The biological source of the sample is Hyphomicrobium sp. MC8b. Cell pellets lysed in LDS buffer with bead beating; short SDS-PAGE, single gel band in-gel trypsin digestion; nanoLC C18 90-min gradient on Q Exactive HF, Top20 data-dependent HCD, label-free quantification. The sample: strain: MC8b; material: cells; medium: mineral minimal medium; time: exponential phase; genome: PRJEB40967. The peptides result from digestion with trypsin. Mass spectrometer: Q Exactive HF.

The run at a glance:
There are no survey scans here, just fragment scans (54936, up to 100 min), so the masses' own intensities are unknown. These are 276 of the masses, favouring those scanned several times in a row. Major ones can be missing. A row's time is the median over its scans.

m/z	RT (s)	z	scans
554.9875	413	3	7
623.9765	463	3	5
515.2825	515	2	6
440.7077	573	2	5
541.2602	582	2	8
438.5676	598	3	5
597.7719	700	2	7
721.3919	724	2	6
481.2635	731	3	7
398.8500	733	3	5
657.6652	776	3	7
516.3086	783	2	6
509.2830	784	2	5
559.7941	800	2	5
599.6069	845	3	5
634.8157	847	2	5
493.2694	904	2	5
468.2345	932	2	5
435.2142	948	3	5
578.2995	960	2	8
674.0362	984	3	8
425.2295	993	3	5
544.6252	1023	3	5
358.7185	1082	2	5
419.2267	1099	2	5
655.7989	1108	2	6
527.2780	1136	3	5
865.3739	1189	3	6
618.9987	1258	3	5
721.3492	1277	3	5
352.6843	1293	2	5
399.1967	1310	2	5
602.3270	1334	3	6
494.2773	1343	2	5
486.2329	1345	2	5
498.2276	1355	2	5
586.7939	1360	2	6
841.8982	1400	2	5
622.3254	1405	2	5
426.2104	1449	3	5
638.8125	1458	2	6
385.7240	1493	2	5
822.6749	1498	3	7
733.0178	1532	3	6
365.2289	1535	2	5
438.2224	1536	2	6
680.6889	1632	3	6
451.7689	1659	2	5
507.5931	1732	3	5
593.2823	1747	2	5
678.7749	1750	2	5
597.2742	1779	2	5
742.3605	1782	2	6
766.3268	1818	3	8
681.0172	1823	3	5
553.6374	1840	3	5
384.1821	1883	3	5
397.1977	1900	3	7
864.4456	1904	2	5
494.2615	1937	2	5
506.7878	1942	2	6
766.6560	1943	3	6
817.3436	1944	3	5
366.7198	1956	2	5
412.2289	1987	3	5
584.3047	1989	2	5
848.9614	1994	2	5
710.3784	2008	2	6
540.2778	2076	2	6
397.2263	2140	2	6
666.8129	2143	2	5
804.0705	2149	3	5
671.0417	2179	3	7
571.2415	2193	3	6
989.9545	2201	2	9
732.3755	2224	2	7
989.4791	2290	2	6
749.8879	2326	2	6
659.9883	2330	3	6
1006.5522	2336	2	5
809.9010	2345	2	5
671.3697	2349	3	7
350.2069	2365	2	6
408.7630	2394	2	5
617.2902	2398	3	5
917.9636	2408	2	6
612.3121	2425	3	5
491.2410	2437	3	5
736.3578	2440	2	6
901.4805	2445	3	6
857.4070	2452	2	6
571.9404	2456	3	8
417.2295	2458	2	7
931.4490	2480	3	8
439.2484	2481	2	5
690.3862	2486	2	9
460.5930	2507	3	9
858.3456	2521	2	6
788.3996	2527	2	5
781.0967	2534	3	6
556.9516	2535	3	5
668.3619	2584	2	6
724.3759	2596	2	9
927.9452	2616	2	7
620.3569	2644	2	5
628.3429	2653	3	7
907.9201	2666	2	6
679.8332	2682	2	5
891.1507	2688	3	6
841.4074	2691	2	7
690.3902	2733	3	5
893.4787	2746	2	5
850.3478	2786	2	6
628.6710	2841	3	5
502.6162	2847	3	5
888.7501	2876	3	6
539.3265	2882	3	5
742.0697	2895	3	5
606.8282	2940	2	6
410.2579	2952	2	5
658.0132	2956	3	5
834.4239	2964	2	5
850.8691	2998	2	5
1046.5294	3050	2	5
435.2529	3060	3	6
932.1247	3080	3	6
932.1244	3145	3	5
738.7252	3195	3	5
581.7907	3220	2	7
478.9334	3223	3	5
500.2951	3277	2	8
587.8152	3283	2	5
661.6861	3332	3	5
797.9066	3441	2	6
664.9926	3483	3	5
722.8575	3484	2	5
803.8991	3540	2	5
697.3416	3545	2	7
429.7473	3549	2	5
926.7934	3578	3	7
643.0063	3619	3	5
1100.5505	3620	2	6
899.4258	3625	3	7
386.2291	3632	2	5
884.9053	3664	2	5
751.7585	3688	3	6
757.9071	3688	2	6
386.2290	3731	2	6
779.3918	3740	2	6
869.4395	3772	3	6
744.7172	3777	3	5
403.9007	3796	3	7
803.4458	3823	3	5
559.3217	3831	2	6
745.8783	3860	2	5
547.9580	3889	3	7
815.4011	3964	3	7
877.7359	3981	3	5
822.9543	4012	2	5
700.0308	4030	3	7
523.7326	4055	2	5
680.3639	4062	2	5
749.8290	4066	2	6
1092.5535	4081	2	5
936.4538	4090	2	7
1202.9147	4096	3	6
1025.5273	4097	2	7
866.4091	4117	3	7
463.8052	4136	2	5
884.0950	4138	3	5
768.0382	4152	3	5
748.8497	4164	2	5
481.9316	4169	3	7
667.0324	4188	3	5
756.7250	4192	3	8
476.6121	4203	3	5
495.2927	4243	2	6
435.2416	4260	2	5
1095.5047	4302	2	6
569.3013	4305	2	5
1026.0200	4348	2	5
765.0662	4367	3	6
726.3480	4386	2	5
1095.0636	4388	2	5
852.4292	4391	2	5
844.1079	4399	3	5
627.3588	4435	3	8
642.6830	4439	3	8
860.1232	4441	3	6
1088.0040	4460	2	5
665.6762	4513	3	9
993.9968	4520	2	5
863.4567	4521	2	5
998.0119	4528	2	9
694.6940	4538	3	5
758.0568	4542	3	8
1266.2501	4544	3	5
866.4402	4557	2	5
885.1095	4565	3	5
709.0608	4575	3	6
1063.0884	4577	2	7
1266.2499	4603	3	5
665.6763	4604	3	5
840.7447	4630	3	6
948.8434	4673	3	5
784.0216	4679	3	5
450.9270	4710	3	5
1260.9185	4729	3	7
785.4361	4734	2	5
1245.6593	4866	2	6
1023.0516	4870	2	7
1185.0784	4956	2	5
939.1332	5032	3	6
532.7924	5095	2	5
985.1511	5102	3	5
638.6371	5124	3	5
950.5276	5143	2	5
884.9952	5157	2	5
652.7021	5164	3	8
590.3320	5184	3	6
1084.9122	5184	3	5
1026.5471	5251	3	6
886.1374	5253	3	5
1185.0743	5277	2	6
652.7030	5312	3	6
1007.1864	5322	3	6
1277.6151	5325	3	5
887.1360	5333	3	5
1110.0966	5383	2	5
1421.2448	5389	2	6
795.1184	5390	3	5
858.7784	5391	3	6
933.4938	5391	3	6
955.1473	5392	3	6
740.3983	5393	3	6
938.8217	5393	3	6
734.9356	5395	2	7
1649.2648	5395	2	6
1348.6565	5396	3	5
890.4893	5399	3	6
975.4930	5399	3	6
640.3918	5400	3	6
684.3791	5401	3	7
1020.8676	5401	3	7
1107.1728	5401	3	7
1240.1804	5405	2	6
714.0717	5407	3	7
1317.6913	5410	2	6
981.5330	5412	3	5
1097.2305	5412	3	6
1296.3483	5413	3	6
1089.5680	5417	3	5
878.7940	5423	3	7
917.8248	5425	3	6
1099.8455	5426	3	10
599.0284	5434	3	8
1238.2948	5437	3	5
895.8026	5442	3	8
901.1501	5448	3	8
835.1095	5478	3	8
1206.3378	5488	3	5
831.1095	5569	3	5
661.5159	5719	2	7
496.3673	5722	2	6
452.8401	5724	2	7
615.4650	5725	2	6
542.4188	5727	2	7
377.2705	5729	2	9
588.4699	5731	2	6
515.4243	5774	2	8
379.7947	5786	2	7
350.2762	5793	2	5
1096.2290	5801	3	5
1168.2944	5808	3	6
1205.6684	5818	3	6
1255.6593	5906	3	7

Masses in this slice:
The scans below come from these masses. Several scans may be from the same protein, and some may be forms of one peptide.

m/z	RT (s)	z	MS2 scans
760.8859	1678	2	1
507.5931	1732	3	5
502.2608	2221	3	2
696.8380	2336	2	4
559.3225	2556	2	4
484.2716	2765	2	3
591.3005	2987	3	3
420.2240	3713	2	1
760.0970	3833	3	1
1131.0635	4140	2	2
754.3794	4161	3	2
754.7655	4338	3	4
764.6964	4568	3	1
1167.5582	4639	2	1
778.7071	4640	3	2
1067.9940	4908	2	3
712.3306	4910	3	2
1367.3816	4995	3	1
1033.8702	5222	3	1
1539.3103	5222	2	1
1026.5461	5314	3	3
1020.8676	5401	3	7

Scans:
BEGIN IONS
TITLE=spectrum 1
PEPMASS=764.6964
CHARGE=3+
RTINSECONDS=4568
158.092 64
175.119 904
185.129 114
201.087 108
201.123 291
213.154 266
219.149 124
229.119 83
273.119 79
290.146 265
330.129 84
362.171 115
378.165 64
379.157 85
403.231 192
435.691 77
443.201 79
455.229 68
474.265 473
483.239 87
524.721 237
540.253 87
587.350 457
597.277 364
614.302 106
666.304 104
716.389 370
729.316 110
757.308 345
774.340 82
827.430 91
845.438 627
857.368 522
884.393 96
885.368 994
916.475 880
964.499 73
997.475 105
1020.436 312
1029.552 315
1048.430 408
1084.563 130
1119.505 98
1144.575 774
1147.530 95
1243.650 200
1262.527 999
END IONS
What each peak is:
158.092 y1-NH3
175.119 y1
185.129 int(IA)
201.087 int(AE)
201.123 int(DI-CO)
229.119 int(DI)
273.119 y2-NH3
290.146 y2
330.129 int(AEQ[+0.9840])
378.165 int(YVD)
379.157 b6 2+
403.231 y3
474.265 y4
483.239 b3
524.721 b8 2+
540.253 b4
587.350 y5
597.277 b5
716.389 y6
729.316 a6
757.308 b6
827.430 y7-H2O
845.438 y7
857.368 a7
885.368 b7
916.475 y8
1020.436 a8
1029.552 y9
1048.430 b8
1144.575 y10
1243.650 y11
1262.527 b10
Ranked matches:
1. RYYGGC[+57.0215]QYVDIAEQ[+0.9840]LAIDR isolated at M+1	90%

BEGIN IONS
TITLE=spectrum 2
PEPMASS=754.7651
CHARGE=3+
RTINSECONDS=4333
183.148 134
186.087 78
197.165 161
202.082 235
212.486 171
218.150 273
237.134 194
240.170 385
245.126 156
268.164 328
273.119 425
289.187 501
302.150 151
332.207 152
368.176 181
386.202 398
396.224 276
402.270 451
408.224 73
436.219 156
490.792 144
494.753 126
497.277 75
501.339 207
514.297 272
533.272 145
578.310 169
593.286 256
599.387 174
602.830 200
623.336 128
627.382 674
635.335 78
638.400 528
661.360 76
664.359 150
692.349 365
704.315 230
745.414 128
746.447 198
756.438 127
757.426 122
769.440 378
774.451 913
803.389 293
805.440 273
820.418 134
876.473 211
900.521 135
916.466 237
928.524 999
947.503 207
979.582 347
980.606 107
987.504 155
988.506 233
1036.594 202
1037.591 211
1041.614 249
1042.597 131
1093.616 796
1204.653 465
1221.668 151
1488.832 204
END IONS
What each peak is:
186.087 int(QG)
202.082 int(NS)
218.150 y2
237.134 int(HV)
268.164 int(PGI)
273.119 int(NSA)
289.187 y3
302.150 int(FPG)
368.176 int(MHV)
386.202 int(INSA)
396.224 int(PGIQ)
402.270 y4
497.277 b5-NH3
501.339 y5
514.297 b5
578.310 int(PLMHV)
599.387 a6
602.830 y12-NH3 2+
627.382 b6
638.400 y6
756.438 b7-H2O
757.426 b7-NH3
769.440 y7
774.451 b7
928.524 b9
979.582 y9
1036.594 y10
1037.591 y10 isotope
1041.614 b10
1093.616 y11
1204.653 y12-NH3
1221.668 y12
1488.832 y15
Ranked matches:
1. KINSAIFPGIQGGPLMHVIAAK	99%

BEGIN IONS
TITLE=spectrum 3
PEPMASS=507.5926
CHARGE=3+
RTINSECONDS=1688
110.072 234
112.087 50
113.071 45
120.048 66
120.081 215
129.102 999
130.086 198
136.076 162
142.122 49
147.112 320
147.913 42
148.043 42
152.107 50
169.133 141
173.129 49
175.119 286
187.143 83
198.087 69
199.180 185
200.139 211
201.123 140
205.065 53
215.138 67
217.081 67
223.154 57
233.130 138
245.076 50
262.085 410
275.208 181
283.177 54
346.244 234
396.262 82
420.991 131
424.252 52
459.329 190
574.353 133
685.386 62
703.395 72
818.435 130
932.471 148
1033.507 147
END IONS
What each peak is:
129.102 y1-H2O
130.086 y1-NH3
147.112 y1
198.087 b3-CH4SO
262.085 b3
275.208 y2
346.244 y3
424.252 b5-CH4SO
459.329 y4
574.353 y5
685.386 y6-H2O
703.395 y6
818.435 y7
932.471 y8
1033.507 y9
Ranked matches:
1. GGM[+15.9949]ILTNDEDIAKK	99%

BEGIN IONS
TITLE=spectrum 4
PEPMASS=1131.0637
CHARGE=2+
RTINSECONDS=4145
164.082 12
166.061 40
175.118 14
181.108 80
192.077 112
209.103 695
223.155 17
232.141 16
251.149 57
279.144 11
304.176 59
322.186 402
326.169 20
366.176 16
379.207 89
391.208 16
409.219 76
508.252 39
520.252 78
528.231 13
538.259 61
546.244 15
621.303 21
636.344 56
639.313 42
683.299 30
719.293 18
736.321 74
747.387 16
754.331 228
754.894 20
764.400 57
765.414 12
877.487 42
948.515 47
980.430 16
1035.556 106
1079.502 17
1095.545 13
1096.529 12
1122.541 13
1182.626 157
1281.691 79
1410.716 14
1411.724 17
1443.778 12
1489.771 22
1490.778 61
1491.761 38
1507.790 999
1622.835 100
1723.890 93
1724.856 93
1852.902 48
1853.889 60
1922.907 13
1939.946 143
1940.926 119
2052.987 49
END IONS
What each peak is:
175.118 y1
181.108 a2
209.103 b2
232.141 y2
379.207 y3
508.252 y4
636.344 y5
747.387 y6-NH3
764.400 y6
877.487 y7
948.515 y8
1035.556 y9
1079.502 b10
1095.545 y19 2+
1122.541 precursor-NH3 2+
1182.626 y10
Ranked matches:
1. AHVSETDPEIFSAIQKEFGR	95%

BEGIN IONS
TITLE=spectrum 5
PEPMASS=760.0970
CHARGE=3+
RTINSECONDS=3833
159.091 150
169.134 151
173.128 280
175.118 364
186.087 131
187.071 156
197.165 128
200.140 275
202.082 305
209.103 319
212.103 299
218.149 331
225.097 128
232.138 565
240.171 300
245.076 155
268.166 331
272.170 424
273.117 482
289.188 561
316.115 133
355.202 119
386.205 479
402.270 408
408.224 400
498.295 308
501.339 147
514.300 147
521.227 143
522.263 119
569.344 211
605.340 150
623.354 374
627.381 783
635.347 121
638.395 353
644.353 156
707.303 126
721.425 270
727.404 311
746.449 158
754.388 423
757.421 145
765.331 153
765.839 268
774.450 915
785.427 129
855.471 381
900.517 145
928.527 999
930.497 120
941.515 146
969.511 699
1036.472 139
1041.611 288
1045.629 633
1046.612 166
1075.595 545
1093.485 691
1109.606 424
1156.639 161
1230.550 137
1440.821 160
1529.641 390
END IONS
Against scan 2, the neutral mass is about 16.00 Da heavier. Shared peaks include that scan's b7, b9, b10, y2, y3, y4, y5 and y6. Shifted by that mass: that scan's y7 to 785.427, y11 to 1109.606.
What each peak is:
200.140 y2-H2O
212.103 int(GGP)
218.149 y2
268.166 int(PGI)
273.117 int(NSA)
289.188 y3
386.205 int(INSA)
402.270 y4
498.295 y9 2+
501.339 y5
514.300 b5
605.340 b12-NH3 2+
627.381 b6
638.395 y6
746.449 a7
757.421 b7-NH3
774.450 b7
785.427 y7
928.527 b9
930.497 b18-NH3 2+
1041.611 b10
1075.595 y21 2+
1109.606 y11
1440.821 y15-CH4SO
Ranked matches:
1. KINSAIFPGIQGGPLM[+15.9949]HVIAAK	99%

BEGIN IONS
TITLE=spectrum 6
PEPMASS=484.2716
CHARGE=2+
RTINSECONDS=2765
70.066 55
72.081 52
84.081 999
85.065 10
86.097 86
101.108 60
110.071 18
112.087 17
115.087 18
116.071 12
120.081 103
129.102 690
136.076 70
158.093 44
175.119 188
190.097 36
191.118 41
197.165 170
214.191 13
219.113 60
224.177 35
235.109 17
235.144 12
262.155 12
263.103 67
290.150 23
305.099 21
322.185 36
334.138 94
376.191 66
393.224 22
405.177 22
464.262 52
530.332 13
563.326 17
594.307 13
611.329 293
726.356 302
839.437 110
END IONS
What each peak is:
84.081 immonium K-NH3
86.097 immonium L/I
101.108 a1
112.087 immonium R-NH3
120.081 immonium F
158.093 y1-NH3
175.119 y1
214.191 a2
224.177 b2-H2O
290.150 int(FAA)
322.185 y2
334.138 int(DFA)
393.224 y3
405.177 int(DFAA)
464.262 y4
594.307 y5-NH3
611.329 y5
726.356 y6
839.437 y7
Ranked matches:
1. KIDFAAFR	99%

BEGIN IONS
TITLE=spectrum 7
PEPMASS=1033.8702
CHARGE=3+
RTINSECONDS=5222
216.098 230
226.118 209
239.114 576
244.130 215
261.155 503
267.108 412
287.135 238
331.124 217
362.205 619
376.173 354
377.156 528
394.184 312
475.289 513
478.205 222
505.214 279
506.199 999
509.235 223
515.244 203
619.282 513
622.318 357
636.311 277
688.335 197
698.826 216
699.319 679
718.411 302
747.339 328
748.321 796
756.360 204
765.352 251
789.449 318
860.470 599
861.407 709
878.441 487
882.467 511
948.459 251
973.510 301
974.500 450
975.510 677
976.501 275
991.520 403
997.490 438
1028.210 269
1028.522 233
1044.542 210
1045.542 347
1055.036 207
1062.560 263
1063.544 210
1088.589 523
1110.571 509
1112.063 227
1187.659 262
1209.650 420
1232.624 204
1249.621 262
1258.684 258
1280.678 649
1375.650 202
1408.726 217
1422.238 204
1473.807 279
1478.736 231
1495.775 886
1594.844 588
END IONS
What each peak is: nothing assigned
Ranked matches: no reliable match

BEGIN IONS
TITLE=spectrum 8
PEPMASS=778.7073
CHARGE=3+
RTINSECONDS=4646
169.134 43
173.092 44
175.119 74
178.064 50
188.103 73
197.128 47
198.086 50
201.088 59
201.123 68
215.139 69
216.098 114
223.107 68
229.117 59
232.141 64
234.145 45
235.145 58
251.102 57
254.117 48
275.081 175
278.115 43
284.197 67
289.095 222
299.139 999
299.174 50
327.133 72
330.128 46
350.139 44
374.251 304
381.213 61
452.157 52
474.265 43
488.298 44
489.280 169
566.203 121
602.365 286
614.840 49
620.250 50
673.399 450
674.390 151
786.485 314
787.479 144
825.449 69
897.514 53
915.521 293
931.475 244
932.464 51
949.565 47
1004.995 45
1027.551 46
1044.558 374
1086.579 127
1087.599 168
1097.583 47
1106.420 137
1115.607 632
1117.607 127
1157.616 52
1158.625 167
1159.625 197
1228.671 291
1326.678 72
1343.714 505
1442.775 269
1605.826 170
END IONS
What each peak is:
173.092 int(AE-CO)
201.088 int(AE)
201.123 y2-NH3
229.117 int(DI)
275.081 int(GGC[+57.0215])
278.115 int(YGG)
289.095 int(C[+57.0215]Q)
299.139 a2
327.133 b2
330.128 int(AEQ[+0.9840])
374.251 y3
452.157 int(C[+57.0215]QY)
489.280 y4
602.365 y5
614.840 y11 2+
673.399 y6
786.485 y7
897.514 y8-H2O
915.521 y8
1027.551 y9-NH3
1044.558 y9
1097.583 y10-H2O
1106.420 b9
1115.607 y10
1228.671 y11
1326.678 y12-NH3
1343.714 y12
1442.775 y13
1605.826 y14
Ranked matches:
1. YYGGC[+57.0215]QYVDIAEQ[+0.9840]LAIDRAK	98%

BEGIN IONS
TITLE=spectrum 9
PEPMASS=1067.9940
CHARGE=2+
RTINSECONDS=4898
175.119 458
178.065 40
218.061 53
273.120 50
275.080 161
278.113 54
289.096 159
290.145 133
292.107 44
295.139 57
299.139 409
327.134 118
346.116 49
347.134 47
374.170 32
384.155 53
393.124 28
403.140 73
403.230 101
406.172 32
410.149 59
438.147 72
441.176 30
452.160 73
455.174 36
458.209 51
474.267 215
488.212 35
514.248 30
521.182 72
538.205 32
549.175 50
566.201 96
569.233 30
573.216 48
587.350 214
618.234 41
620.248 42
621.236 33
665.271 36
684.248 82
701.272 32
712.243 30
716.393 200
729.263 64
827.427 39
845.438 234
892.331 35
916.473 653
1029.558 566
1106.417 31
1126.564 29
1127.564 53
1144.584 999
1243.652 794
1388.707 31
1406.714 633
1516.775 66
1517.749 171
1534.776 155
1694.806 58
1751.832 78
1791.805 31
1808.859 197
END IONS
Compared with scan 8, the neutral mass is about 199.13 Da lighter. The peaks in common include scan 8's b2 and b9. Moved by the same mass: scan 8's y3 to 175.119 (y1 here), y4 to 290.145 (y2 here), y5 to 403.230 (y3 here), y6 to 474.267 (y4 here), y7 to 587.350 (y5 here).
What each peak is:
175.119 y1
218.061 int(GC[+57.0215])
273.120 y2-NH3
275.080 int(GGC[+57.0215])
278.113 int(YGG)
289.096 int(C[+57.0215]Q)
290.145 y2
299.139 a2
327.134 b2
346.116 int(GC[+57.0215]Q)
384.155 b3
403.140 int(GGC[+57.0215]Q)
403.230 y3
438.147 int(YGGC[+57.0215])
441.176 b4
452.160 int(C[+57.0215]QY)
474.267 y4
587.350 y5
701.272 a6
712.243 b6-NH3
716.393 y6
729.263 b6
827.427 y7-H2O
845.438 y7
892.331 b7
916.473 y8
1029.558 y9
1106.417 b9
1126.564 y10-H2O
1127.564 y10-NH3
1144.584 y10
1243.652 y11
1388.707 y12-H2O
1406.714 y12
1516.775 y13-H2O
1517.749 y13-NH3
1534.776 y13
1694.806 y14
1751.832 y15
1808.859 y16
Ranked matches:
1. YYGGC[+57.0215]QYVDIAEQ[+0.9840]LAIDR	99%

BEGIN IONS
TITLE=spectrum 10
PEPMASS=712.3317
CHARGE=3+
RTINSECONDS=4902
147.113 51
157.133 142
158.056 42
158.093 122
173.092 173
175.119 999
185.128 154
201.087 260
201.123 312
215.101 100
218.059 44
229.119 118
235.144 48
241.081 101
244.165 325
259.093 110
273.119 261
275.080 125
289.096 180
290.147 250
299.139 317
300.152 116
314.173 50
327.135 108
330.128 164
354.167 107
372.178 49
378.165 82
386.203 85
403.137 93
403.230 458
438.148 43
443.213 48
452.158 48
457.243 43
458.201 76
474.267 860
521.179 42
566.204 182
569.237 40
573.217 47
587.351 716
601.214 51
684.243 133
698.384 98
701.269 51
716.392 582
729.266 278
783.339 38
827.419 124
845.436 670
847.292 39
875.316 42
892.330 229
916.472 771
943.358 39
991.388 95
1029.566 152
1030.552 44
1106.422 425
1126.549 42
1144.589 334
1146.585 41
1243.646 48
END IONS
The same neutral mass as scan 9, at another charge and at about the same time. Recurring here: scan 9's y4, y5, y6, y7, y8, y9, y10 and y11.
What each peak is:
157.133 int(IA-CO)
158.093 y1-NH3
173.092 int(AE-CO)
175.119 y1
185.128 int(IA)
201.087 int(AE)
201.123 int(DI-CO)
215.101 int(VD)
218.059 int(GC[+57.0215])
229.119 int(DI)
241.081 int(EQ[+0.9840]-H2O)
259.093 int(EQ[+0.9840])
273.119 y2-NH3
275.080 int(GGC[+57.0215])
289.096 int(C[+57.0215]Q)
290.147 y2
299.139 a2
314.173 int(IAE)
327.135 b2
330.128 int(AEQ[+0.9840])
354.167 int(EQ[+0.9840]L-H2O)
372.178 int(EQ[+0.9840]L)
378.165 int(YVD)
386.203 y3-NH3
403.137 int(GGC[+57.0215]Q)
403.230 y3
443.213 int(IAEQ[+0.9840])
452.158 int(C[+57.0215]QY)
457.243 y4-NH3
474.267 y4
587.351 y5
601.214 b5
698.384 y6-H2O
701.269 a6
716.392 y6
729.266 b6
827.419 y7-H2O
845.436 y7
892.330 b7
916.472 y8
991.388 b8
1029.566 y9
1106.422 b9
1144.589 y10
1243.646 y11
Ranked matches:
1. YYGGC[+57.0215]QYVDIAEQ[+0.9840]LAIDR	99%

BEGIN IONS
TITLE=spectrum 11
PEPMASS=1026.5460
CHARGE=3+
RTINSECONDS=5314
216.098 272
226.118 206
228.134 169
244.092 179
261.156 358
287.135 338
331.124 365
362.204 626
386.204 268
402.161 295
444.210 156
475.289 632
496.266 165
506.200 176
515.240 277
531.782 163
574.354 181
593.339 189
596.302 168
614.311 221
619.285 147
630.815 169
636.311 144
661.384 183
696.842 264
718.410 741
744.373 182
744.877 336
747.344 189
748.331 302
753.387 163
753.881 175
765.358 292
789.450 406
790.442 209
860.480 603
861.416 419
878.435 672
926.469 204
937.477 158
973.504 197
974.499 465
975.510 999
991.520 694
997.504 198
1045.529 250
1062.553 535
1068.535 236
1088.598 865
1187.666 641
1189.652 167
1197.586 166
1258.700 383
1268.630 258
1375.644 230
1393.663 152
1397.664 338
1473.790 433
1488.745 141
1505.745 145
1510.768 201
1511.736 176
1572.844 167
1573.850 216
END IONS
What each peak is:
216.098 int(SQ)
228.134 int(NI)
244.092 int(EN)
261.156 y2
287.135 int(SQA)
331.124 int(SEN)
362.204 y3
386.204 int(VSQA)
402.161 int(ASEN)
444.210 int(SENI)
475.289 y4
496.266 b8 2+
506.200 b4-NH3
531.782 b9 2+
574.354 y5
619.285 b5-NH3
630.815 b11-H2O 2+
636.311 b5
661.384 y6
696.842 b12 2+
718.410 y7
744.373 b13-H2O 2+
744.877 b13-NH3 2+
747.344 b6-H2O
748.331 b6-NH3
753.387 b13 2+
753.881 b13 2+ isotope
765.358 b6
789.450 y8
860.480 y9
861.416 b7-NH3
878.435 b7
937.477 b17-NH3 2+
973.504 b8-H2O
974.499 b8-NH3
975.510 y10
991.520 b8
1045.529 b9-NH3
1062.553 b9
1088.598 y11
1187.666 y12
1258.700 y13
1375.644 b12-NH3
1473.790 y15
1488.745 b13-NH3
1505.745 b13
1572.844 y16
1573.850 y16 isotope
Ranked matches:
1. QQHEIELIASENIVSQAVLDAAGSVLTNK	99%

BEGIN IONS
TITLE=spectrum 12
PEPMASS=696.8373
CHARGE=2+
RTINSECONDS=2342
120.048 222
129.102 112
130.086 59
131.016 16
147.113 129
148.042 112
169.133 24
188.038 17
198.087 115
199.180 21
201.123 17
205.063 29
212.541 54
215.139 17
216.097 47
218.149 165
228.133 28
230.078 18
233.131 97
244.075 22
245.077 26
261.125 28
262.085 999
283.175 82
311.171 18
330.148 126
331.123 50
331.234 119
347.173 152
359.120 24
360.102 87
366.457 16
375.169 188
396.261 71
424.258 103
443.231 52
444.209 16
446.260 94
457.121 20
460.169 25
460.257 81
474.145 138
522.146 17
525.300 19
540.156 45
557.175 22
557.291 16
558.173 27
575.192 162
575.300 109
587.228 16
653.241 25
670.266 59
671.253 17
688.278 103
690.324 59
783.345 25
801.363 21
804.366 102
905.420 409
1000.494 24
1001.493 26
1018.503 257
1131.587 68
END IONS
Against scan 3, this peptide measures about 128.10 Da lighter. The peaks in common include scan 3's b3 and y1. Shifted by that mass: scan 3's y3 to 218.149 (y2 here), y4 to 331.234 (y3 here), y5 to 446.260 (y4 here), y6 to 575.300 (y5 here), y7 to 690.324 (y6 here).
What each peak is:
129.102 y1-H2O
130.086 y1-NH3
147.113 y1
198.087 b3-CH4SO
201.123 y2-NH3
205.063 int(GM[+15.9949])
215.139 int(LT)
216.097 int(TN)
218.149 y2
230.078 int(ND)
233.131 int(M[+15.9949]I-CO)
244.075 b3-H2O
245.077 int(DE)
261.125 int(M[+15.9949]I)
262.085 b3
311.171 b4-CH4SO
331.123 int(TND)
331.234 y3
347.173 a4
359.120 int(NDE)
360.102 int(DED)
375.169 b4
424.258 b5-CH4SO
444.209 y8-H2O 2+
446.260 y4
460.169 int(TNDE)
474.145 int(NDED)
525.300 b6-CH4SO
557.291 y5-H2O
575.300 y5
690.324 y6
804.366 y7
905.420 y8
1000.494 y9-H2O
1001.493 y9-H2O isotope
1018.503 y9
1131.587 y10
Ranked matches:
1. GGM[+15.9949]ILTNDEDIAK	99%

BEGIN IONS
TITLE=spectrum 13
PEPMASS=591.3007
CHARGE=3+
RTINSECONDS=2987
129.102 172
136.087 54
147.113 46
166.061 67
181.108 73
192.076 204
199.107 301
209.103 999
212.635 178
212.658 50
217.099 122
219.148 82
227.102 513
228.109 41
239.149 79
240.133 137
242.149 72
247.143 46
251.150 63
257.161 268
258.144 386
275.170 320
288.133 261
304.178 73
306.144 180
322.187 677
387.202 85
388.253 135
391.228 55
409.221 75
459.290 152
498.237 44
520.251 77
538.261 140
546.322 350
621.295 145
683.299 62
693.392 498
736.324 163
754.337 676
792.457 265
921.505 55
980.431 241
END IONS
Relative to scan 4, the neutral mass is about 489.23 Da lighter. Recurring here: scan 4's b2. Shifted by that mass: that scan's y5 to 147.113 (y1 here), y6 to 275.170 (y2 here), y7 to 388.253 (y3 here), y8 to 459.290 (y4 here), y9 to 546.322 (y5 here).
What each peak is:
129.102 y1-H2O
147.113 y1
181.108 a2
209.103 b2
257.161 y2-H2O
258.144 y2-NH3
275.170 y2
288.133 int(FSA-H2O)
306.144 int(FSA)
388.253 y3
459.290 y4
546.322 y5
693.392 y6
Ranked matches:
1. AHVSETDPEIFSAIQK	90%

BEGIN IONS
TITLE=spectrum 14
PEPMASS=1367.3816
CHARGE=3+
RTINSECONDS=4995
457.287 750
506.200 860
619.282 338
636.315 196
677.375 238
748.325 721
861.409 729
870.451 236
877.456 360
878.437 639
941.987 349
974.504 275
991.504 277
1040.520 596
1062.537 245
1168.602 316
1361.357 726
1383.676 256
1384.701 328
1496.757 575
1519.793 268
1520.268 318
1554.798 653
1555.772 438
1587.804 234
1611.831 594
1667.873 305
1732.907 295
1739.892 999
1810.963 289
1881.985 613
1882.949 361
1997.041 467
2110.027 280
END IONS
What each peak is:
457.287 y4
506.200 b4-NH3
619.282 b5-NH3
636.315 b5
677.375 y6
748.325 b6-NH3
861.409 b7-NH3
870.451 y16 2+
877.456 y8
878.437 b7
974.504 b8-NH3
991.504 b8
1040.520 y9
1062.537 b9
1168.602 y10
1361.357 precursor-NH3 3+
1383.676 y12
1496.757 y13
1554.798 y30 2+
1587.804 b14-NH3
1611.831 b30 2+
1667.873 y32 2+
1739.892 y16
1810.963 y17
1881.985 y18
1997.041 y19
Ranked matches:
1. QQHEIELIASENIVSQAVLDAAGSVLTNKYAEGYPGKR isolated at M+1	85%
2. something else	15%

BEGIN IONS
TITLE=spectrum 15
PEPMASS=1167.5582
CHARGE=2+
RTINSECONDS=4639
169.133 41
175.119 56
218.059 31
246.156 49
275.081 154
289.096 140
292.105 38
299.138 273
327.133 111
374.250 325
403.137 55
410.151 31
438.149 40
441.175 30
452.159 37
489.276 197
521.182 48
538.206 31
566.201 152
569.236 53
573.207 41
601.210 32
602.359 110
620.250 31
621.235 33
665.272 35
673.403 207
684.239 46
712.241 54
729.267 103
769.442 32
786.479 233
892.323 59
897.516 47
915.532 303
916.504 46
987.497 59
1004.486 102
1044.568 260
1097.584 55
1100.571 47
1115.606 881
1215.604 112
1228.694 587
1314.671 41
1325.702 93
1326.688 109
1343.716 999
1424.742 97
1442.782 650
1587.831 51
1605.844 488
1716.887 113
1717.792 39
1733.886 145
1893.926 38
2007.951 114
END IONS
Same neutral mass as scan 8, in a different charge state and at about the same time. Shared peaks include scan 8's y7, y8, y9, y10, y11, y12, y13 and y14.
What each peak is:
218.059 int(GC[+57.0215])
275.081 int(GGC[+57.0215])
289.096 int(C[+57.0215]Q)
299.138 a2
327.133 b2
374.250 y3
403.137 int(GGC[+57.0215]Q)
441.175 b4
452.159 int(C[+57.0215]QY)
489.276 y4
573.207 a5
601.210 b5
602.359 y5
673.403 y6
712.241 b6-NH3
729.267 b6
769.442 y7-NH3
786.479 y7
892.323 b7
897.516 y8-H2O
915.532 y8
1004.486 y18 2+
1044.568 y9
1097.584 y10-H2O
1115.606 y10
1228.694 y11
1325.702 y12-H2O
1326.688 y12-NH3
1343.716 y12
1442.782 y13
1587.831 y14-H2O
1605.844 y14
1716.887 y15-NH3
1733.886 y15
1893.926 y16
2007.951 y18
Ranked matches:
1. YYGGC[+57.0215]QYVDIAEQ[+0.9840]LAIDRAK	99%

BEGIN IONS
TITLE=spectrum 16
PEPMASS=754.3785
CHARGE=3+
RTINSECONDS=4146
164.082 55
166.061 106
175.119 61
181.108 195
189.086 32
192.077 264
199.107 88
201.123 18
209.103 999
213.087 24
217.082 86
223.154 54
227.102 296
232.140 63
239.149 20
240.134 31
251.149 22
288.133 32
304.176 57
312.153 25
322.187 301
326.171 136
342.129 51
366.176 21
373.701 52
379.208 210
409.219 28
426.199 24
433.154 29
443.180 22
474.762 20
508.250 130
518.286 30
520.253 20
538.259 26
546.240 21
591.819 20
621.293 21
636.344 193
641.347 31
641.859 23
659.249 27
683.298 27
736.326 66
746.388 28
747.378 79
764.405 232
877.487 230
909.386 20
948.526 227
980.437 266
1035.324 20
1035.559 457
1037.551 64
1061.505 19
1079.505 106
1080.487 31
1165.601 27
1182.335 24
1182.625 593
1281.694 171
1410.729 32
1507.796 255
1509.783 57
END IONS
Same neutral mass as scan 4, in a different charge state and at about the same time. Shared peaks include scan 4's y3, y4, y5, y6, y7, y8, y9 and y10.
What each peak is:
175.119 y1
181.108 a2
189.086 int(SE-CO)
199.107 int(PE-CO)
209.103 b2
213.087 int(DP)
217.082 int(SE)
227.102 int(PE)
232.140 y2
342.129 int(DPE)
373.701 y6-H2O 2+
379.208 y3
433.154 int(SETD)
443.180 int(ETDP)
474.762 y8 2+
508.250 y4
518.286 y9 2+
591.819 y10 2+
636.344 y5
746.388 y6-H2O
747.378 y6-NH3
764.405 y6
877.487 y7
948.526 y8
1035.559 y9
1079.505 b10
1165.601 y10-NH3
1182.625 y10
Ranked matches:
1. AHVSETDPEIFSAIQKEFGR	99%

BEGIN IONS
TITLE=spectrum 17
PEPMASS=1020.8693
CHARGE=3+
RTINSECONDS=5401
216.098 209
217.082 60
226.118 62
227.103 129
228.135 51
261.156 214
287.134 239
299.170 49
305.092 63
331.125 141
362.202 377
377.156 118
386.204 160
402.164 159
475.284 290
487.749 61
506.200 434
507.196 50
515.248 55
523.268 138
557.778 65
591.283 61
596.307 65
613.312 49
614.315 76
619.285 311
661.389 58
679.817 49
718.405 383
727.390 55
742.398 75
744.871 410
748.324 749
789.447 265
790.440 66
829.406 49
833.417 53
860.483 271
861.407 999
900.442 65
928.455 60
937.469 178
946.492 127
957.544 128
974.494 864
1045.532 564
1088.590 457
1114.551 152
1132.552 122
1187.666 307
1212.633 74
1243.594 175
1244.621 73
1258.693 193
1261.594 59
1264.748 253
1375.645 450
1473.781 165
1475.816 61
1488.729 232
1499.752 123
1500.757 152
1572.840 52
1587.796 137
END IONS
Against scan 11, this peptide measures about 17.03 Da lighter. Shared peaks include scan 11's y7, y8, y9, y11, y12, y13, y15 and y16. Moved by the same mass, divided by the ion's charge: that scan's b5 to 619.285, b6 to 748.324, b7 to 861.407, b8 to 974.494, b8 2+ to 487.749.
What each peak is:
216.098 int(SQ)
217.082 int(SE)
228.135 int(NI)
261.156 y2
287.134 int(SQA)
299.170 int(QAV)
331.125 int(SEN)
362.202 y3
377.156 b3
386.204 int(VSQA)
402.164 int(ASEN)
475.284 y4
487.749 b8 2+
506.200 b4
523.268 b9 2+
557.778 b10-H2O 2+
591.283 a5
619.285 b5
661.389 y6
679.817 b12-NH3 2+
718.405 y7
744.871 b13 2+
748.324 b6
789.447 y8
829.406 b15-NH3 2+
833.417 a7
860.483 y9
861.407 b7
928.455 b17-H2O 2+
937.469 b17 2+
946.492 a8
974.494 b8
1045.532 b9
1088.590 y11
1114.551 b10-H2O
1132.552 b10
1187.666 y12
1212.633 y24-H2O 2+
1243.594 b11-H2O
1258.693 y13
1261.594 b11
1375.645 b12
1473.781 y15
1488.729 b13
1572.840 y16
1587.796 b14
Ranked matches:
1. [-17.0265]-QQHEIELIASENIVSQAVLDAAGSVLTNK	99%

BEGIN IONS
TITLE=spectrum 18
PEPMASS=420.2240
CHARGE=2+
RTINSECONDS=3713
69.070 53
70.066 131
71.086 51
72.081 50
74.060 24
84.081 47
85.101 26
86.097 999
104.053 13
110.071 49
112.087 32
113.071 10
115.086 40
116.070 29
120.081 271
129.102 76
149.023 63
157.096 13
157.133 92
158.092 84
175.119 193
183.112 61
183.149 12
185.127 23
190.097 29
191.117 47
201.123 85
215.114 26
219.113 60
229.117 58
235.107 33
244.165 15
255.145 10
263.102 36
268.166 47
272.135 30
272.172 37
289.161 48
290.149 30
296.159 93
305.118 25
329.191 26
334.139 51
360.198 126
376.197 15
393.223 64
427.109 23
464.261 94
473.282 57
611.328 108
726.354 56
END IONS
Against scan 6, this peptide measures about 128.10 Da lighter. Shared peaks include that scan's y1, y3, y4, y5 and y6.
What each peak is:
86.097 immonium L/I
112.087 immonium R-NH3
120.081 immonium F
158.092 y1-NH3
175.119 y1
191.117 int(FA-CO)
201.123 a2
219.113 int(FA)
229.117 b2
235.107 int(DF-CO)
263.102 int(DF)
290.149 int(FAA)
334.139 int(DFA)
376.197 y3-NH3
393.223 y3
464.261 y4
611.328 y5
726.354 y6
Ranked matches:
1. IDFAAFR	98%

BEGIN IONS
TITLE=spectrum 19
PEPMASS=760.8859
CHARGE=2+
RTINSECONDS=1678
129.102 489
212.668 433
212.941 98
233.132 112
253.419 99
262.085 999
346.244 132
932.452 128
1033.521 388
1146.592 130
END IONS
Same neutral mass as scan 3, at another charge and at about the same time. Shared peaks include that scan's b3, y3, y8 and y9.
What each peak is:
129.102 y1-H2O
262.085 b3
346.244 y3
932.452 y8
1033.521 y9
1146.592 y10
Ranked matches:
1. GGM[+15.9949]ILTNDEDIAKK	90%

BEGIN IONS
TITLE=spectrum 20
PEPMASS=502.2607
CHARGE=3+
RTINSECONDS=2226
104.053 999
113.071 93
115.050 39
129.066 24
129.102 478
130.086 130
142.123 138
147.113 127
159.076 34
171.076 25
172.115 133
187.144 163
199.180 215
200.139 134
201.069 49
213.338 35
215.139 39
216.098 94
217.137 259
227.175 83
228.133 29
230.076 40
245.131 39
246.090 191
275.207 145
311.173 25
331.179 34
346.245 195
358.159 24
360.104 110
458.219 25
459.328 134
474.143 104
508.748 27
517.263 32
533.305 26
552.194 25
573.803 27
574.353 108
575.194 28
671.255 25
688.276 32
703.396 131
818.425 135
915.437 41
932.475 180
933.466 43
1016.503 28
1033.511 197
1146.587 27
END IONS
Against scan 3, this peptide measures about 16.00 Da lighter. Recurring here: that scan's y2, y3, y4, y5, y6, y7, y8 and y9. Moved by the same mass: scan 3's b3 to 246.090.
What each peak is:
104.053 immonium M
115.050 b2
129.102 y1-H2O
130.086 y1-NH3
147.113 y1
187.144 int(LT-CO)
199.180 int(IL-CO)
200.139 int(AK)
215.139 int(LT)
216.098 int(TN)
217.137 int(MI-CO)
227.175 int(IL)
230.076 int(ND)
245.131 int(MI)
246.090 b3
275.207 y2
346.245 y3
358.159 int(EDI)
360.104 int(DED)
458.219 y8-NH3 2+
459.328 y4
474.143 int(NDED)
508.748 y9-NH3 2+
517.263 y9 2+
573.803 y10 2+
574.353 y5
703.396 y6
818.425 y7
915.437 y8-NH3
932.475 y8
1033.511 y9
1146.587 y10
Ranked matches:
1. GGMILTNDEDIAKK	99%

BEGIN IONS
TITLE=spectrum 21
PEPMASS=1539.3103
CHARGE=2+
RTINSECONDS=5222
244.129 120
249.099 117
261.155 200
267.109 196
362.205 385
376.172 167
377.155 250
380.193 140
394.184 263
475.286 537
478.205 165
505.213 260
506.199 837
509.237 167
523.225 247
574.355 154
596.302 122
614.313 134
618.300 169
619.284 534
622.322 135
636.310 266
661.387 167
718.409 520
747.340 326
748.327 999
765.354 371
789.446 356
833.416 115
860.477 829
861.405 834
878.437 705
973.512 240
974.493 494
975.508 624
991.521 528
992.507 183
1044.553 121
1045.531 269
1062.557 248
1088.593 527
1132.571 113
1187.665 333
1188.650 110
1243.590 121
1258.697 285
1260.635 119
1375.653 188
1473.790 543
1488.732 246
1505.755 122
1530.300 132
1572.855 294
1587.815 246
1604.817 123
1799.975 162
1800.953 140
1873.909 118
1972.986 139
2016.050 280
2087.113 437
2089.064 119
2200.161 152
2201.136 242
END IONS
The same neutral mass as scan 11, at another charge, but 2 min earlier. Shared peaks include scan 11's y8, y9, y10, y11, y12, y13, y15 and y16.
What each peak is:
244.129 y2-NH3
249.099 int(HE-H2O)
261.155 y2
267.109 int(HE)
362.205 y3
376.172 b3-H2O
377.155 b3-NH3
380.193 int(HEI)
394.184 b3
475.286 y4
505.213 b4-H2O
506.199 b4-NH3
509.237 int(HEIE)
523.225 b4
574.355 y5
618.300 b5-H2O
619.284 b5-NH3
636.310 b5
661.387 y6
718.409 y7
747.340 b6-H2O
748.327 b6-NH3
765.354 b6
789.446 y8
860.477 y9
861.405 b7-NH3
878.437 b7
973.512 b8-H2O
974.493 b8-NH3
975.508 y10
991.521 b8
1044.553 b9-H2O
1045.531 b9-NH3
1062.557 b9
1088.593 y11
1132.571 b10-NH3
1187.665 y12
1258.697 y13
1375.653 b12-NH3
1473.790 y15
1488.732 b13-NH3
1505.755 b13
1530.300 precursor-H2O 2+
1572.855 y16
1587.815 b14-NH3
1604.817 b14
1799.975 y18
1873.909 b17-NH3
1972.986 b18-NH3
2016.050 y20
2087.113 y21
2200.161 y22
Ranked matches:
1. QQHEIELIASENIVSQAVLDAAGSVLTNK	99%

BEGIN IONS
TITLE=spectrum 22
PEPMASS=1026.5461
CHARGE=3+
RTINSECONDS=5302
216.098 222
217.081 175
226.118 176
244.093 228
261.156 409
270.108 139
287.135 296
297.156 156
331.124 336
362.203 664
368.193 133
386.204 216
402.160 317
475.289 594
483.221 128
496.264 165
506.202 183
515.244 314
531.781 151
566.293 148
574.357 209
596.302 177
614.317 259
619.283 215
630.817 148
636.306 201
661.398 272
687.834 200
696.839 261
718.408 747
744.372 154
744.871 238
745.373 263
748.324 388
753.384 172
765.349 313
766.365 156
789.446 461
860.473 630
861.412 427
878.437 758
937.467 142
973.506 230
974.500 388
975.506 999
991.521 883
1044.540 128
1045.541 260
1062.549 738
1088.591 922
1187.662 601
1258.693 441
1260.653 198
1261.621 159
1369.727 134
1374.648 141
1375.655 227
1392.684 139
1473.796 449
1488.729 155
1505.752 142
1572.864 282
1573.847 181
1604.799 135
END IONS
The same precursor as scan 11 and at about the same time. Recurring here: scan 11's y8, y9, y10, y11, y12, y13, y15 and y16.
What each peak is:
216.098 int(SQ)
217.081 int(SE)
244.093 int(EN)
261.156 y2
287.135 int(SQA)
331.124 int(SEN)
362.203 y3
386.204 int(VSQA)
402.160 int(ASEN)
475.289 y4
496.264 b8 2+
506.202 b4-NH3
531.781 b9 2+
566.293 b10-H2O 2+
574.357 y5
619.283 b5-NH3
630.817 b11-H2O 2+
636.306 b5
661.398 y6
687.834 b12-H2O 2+
696.839 b12 2+
718.408 y7
744.372 b13-H2O 2+
744.871 b13-NH3 2+
745.373 b13-NH3 2+ isotope
748.324 b6-NH3
753.384 b13 2+
765.349 b6
789.446 y8
860.473 y9
861.412 b7-NH3
878.437 b7
937.467 b17-NH3 2+
973.506 b8-H2O
974.500 b8-NH3
975.506 y10
991.521 b8
1044.540 b9-H2O
1045.541 b9-NH3
1062.549 b9
1088.591 y11
1187.662 y12
1258.693 y13
1261.621 b11-NH3
1369.727 y14-NH3
1374.648 b12-H2O
1375.655 b12-NH3
1392.684 b12
1473.796 y15
1488.729 b13-NH3
1505.752 b13
1572.864 y16
1604.799 b14
Ranked matches:
1. QQHEIELIASENIVSQAVLDAAGSVLTNK	99%

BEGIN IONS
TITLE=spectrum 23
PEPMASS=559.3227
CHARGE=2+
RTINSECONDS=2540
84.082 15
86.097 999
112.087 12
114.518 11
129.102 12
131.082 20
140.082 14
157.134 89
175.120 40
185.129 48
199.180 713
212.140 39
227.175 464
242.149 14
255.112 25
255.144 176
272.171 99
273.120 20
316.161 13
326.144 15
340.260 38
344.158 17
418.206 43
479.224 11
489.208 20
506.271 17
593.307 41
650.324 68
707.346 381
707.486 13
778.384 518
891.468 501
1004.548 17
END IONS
What each peak is:
86.097 immonium L/I
112.087 immonium R-NH3
157.134 int(IA-CO)
175.120 y1
185.129 int(IA)
199.180 a2
227.175 b2
242.149 int(IAG)
255.144 y2-NH3
272.171 y2
273.120 int(AGGS)
340.260 b3
418.206 y3-NH3
506.271 y4
593.307 y5
650.324 y6
707.346 y7
778.384 y8
891.468 y9
1004.548 y10
Ranked matches:
1. IIIAGGSAYPR	99%

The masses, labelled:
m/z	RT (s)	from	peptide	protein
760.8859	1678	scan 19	GGM[+15.9949]ILTNDEDIAKK	a variant or close relative of glyA
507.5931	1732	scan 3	GGM[+15.9949]ILTNDEDIAKK	a variant or close relative of glyA
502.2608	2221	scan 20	GGMILTNDEDIAKK	a variant or close relative of glyA
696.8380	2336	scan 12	GGM[+15.9949]ILTNDEDIAK	a variant or close relative of glyA
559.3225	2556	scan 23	IIIAGGSAYPR	glyA
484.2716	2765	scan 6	KIDFAAFR	glyA
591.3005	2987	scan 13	AHVSETDPEIFSAIQK	glyA
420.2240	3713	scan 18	IDFAAFR	glyA
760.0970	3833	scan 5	KINSAIFPGIQGGPLM[+15.9949]HVIAAK	glyA
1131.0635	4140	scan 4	AHVSETDPEIFSAIQKEFGR	glyA
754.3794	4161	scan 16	AHVSETDPEIFSAIQKEFGR	glyA
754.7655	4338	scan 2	KINSAIFPGIQGGPLMHVIAAK	glyA
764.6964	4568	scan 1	RYYGGC[+57.0215]QYVDIAEQ[+0.9840]LAIDR isolated at M+1	a variant or close relative of glyA
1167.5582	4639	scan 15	YYGGC[+57.0215]QYVDIAEQ[+0.9840]LAIDRAK	a variant or close relative of glyA
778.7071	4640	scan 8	YYGGC[+57.0215]QYVDIAEQ[+0.9840]LAIDRAK	a variant or close relative of glyA
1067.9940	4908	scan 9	YYGGC[+57.0215]QYVDIAEQ[+0.9840]LAIDR	a variant or close relative of glyA
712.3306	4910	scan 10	YYGGC[+57.0215]QYVDIAEQ[+0.9840]LAIDR	a variant or close relative of glyA
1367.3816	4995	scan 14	QQHEIELIASENIVSQAVLDAAGSVLTNKYAEGYPGKR isolated at M+1	glyA
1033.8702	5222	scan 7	not assigned	-
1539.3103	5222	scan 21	QQHEIELIASENIVSQAVLDAAGSVLTNK	glyA
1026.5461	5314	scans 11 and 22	QQHEIELIASENIVSQAVLDAAGSVLTNK	glyA
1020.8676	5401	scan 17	[-17.0265]-QQHEIELIASENIVSQAVLDAAGSVLTNK	glyA

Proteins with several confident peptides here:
- Scans 1, 2, 3, 4, 5, 6, 8, 9, 10, 11, 12, 13, 14, 15, 16, 17, 18, 19, 20, 21, 22 and 23: 13 peptides of Serine hydroxymethyltransferase (glyA, N0BCL8, Hyphomicrobium denitrificans) or of its close relatives.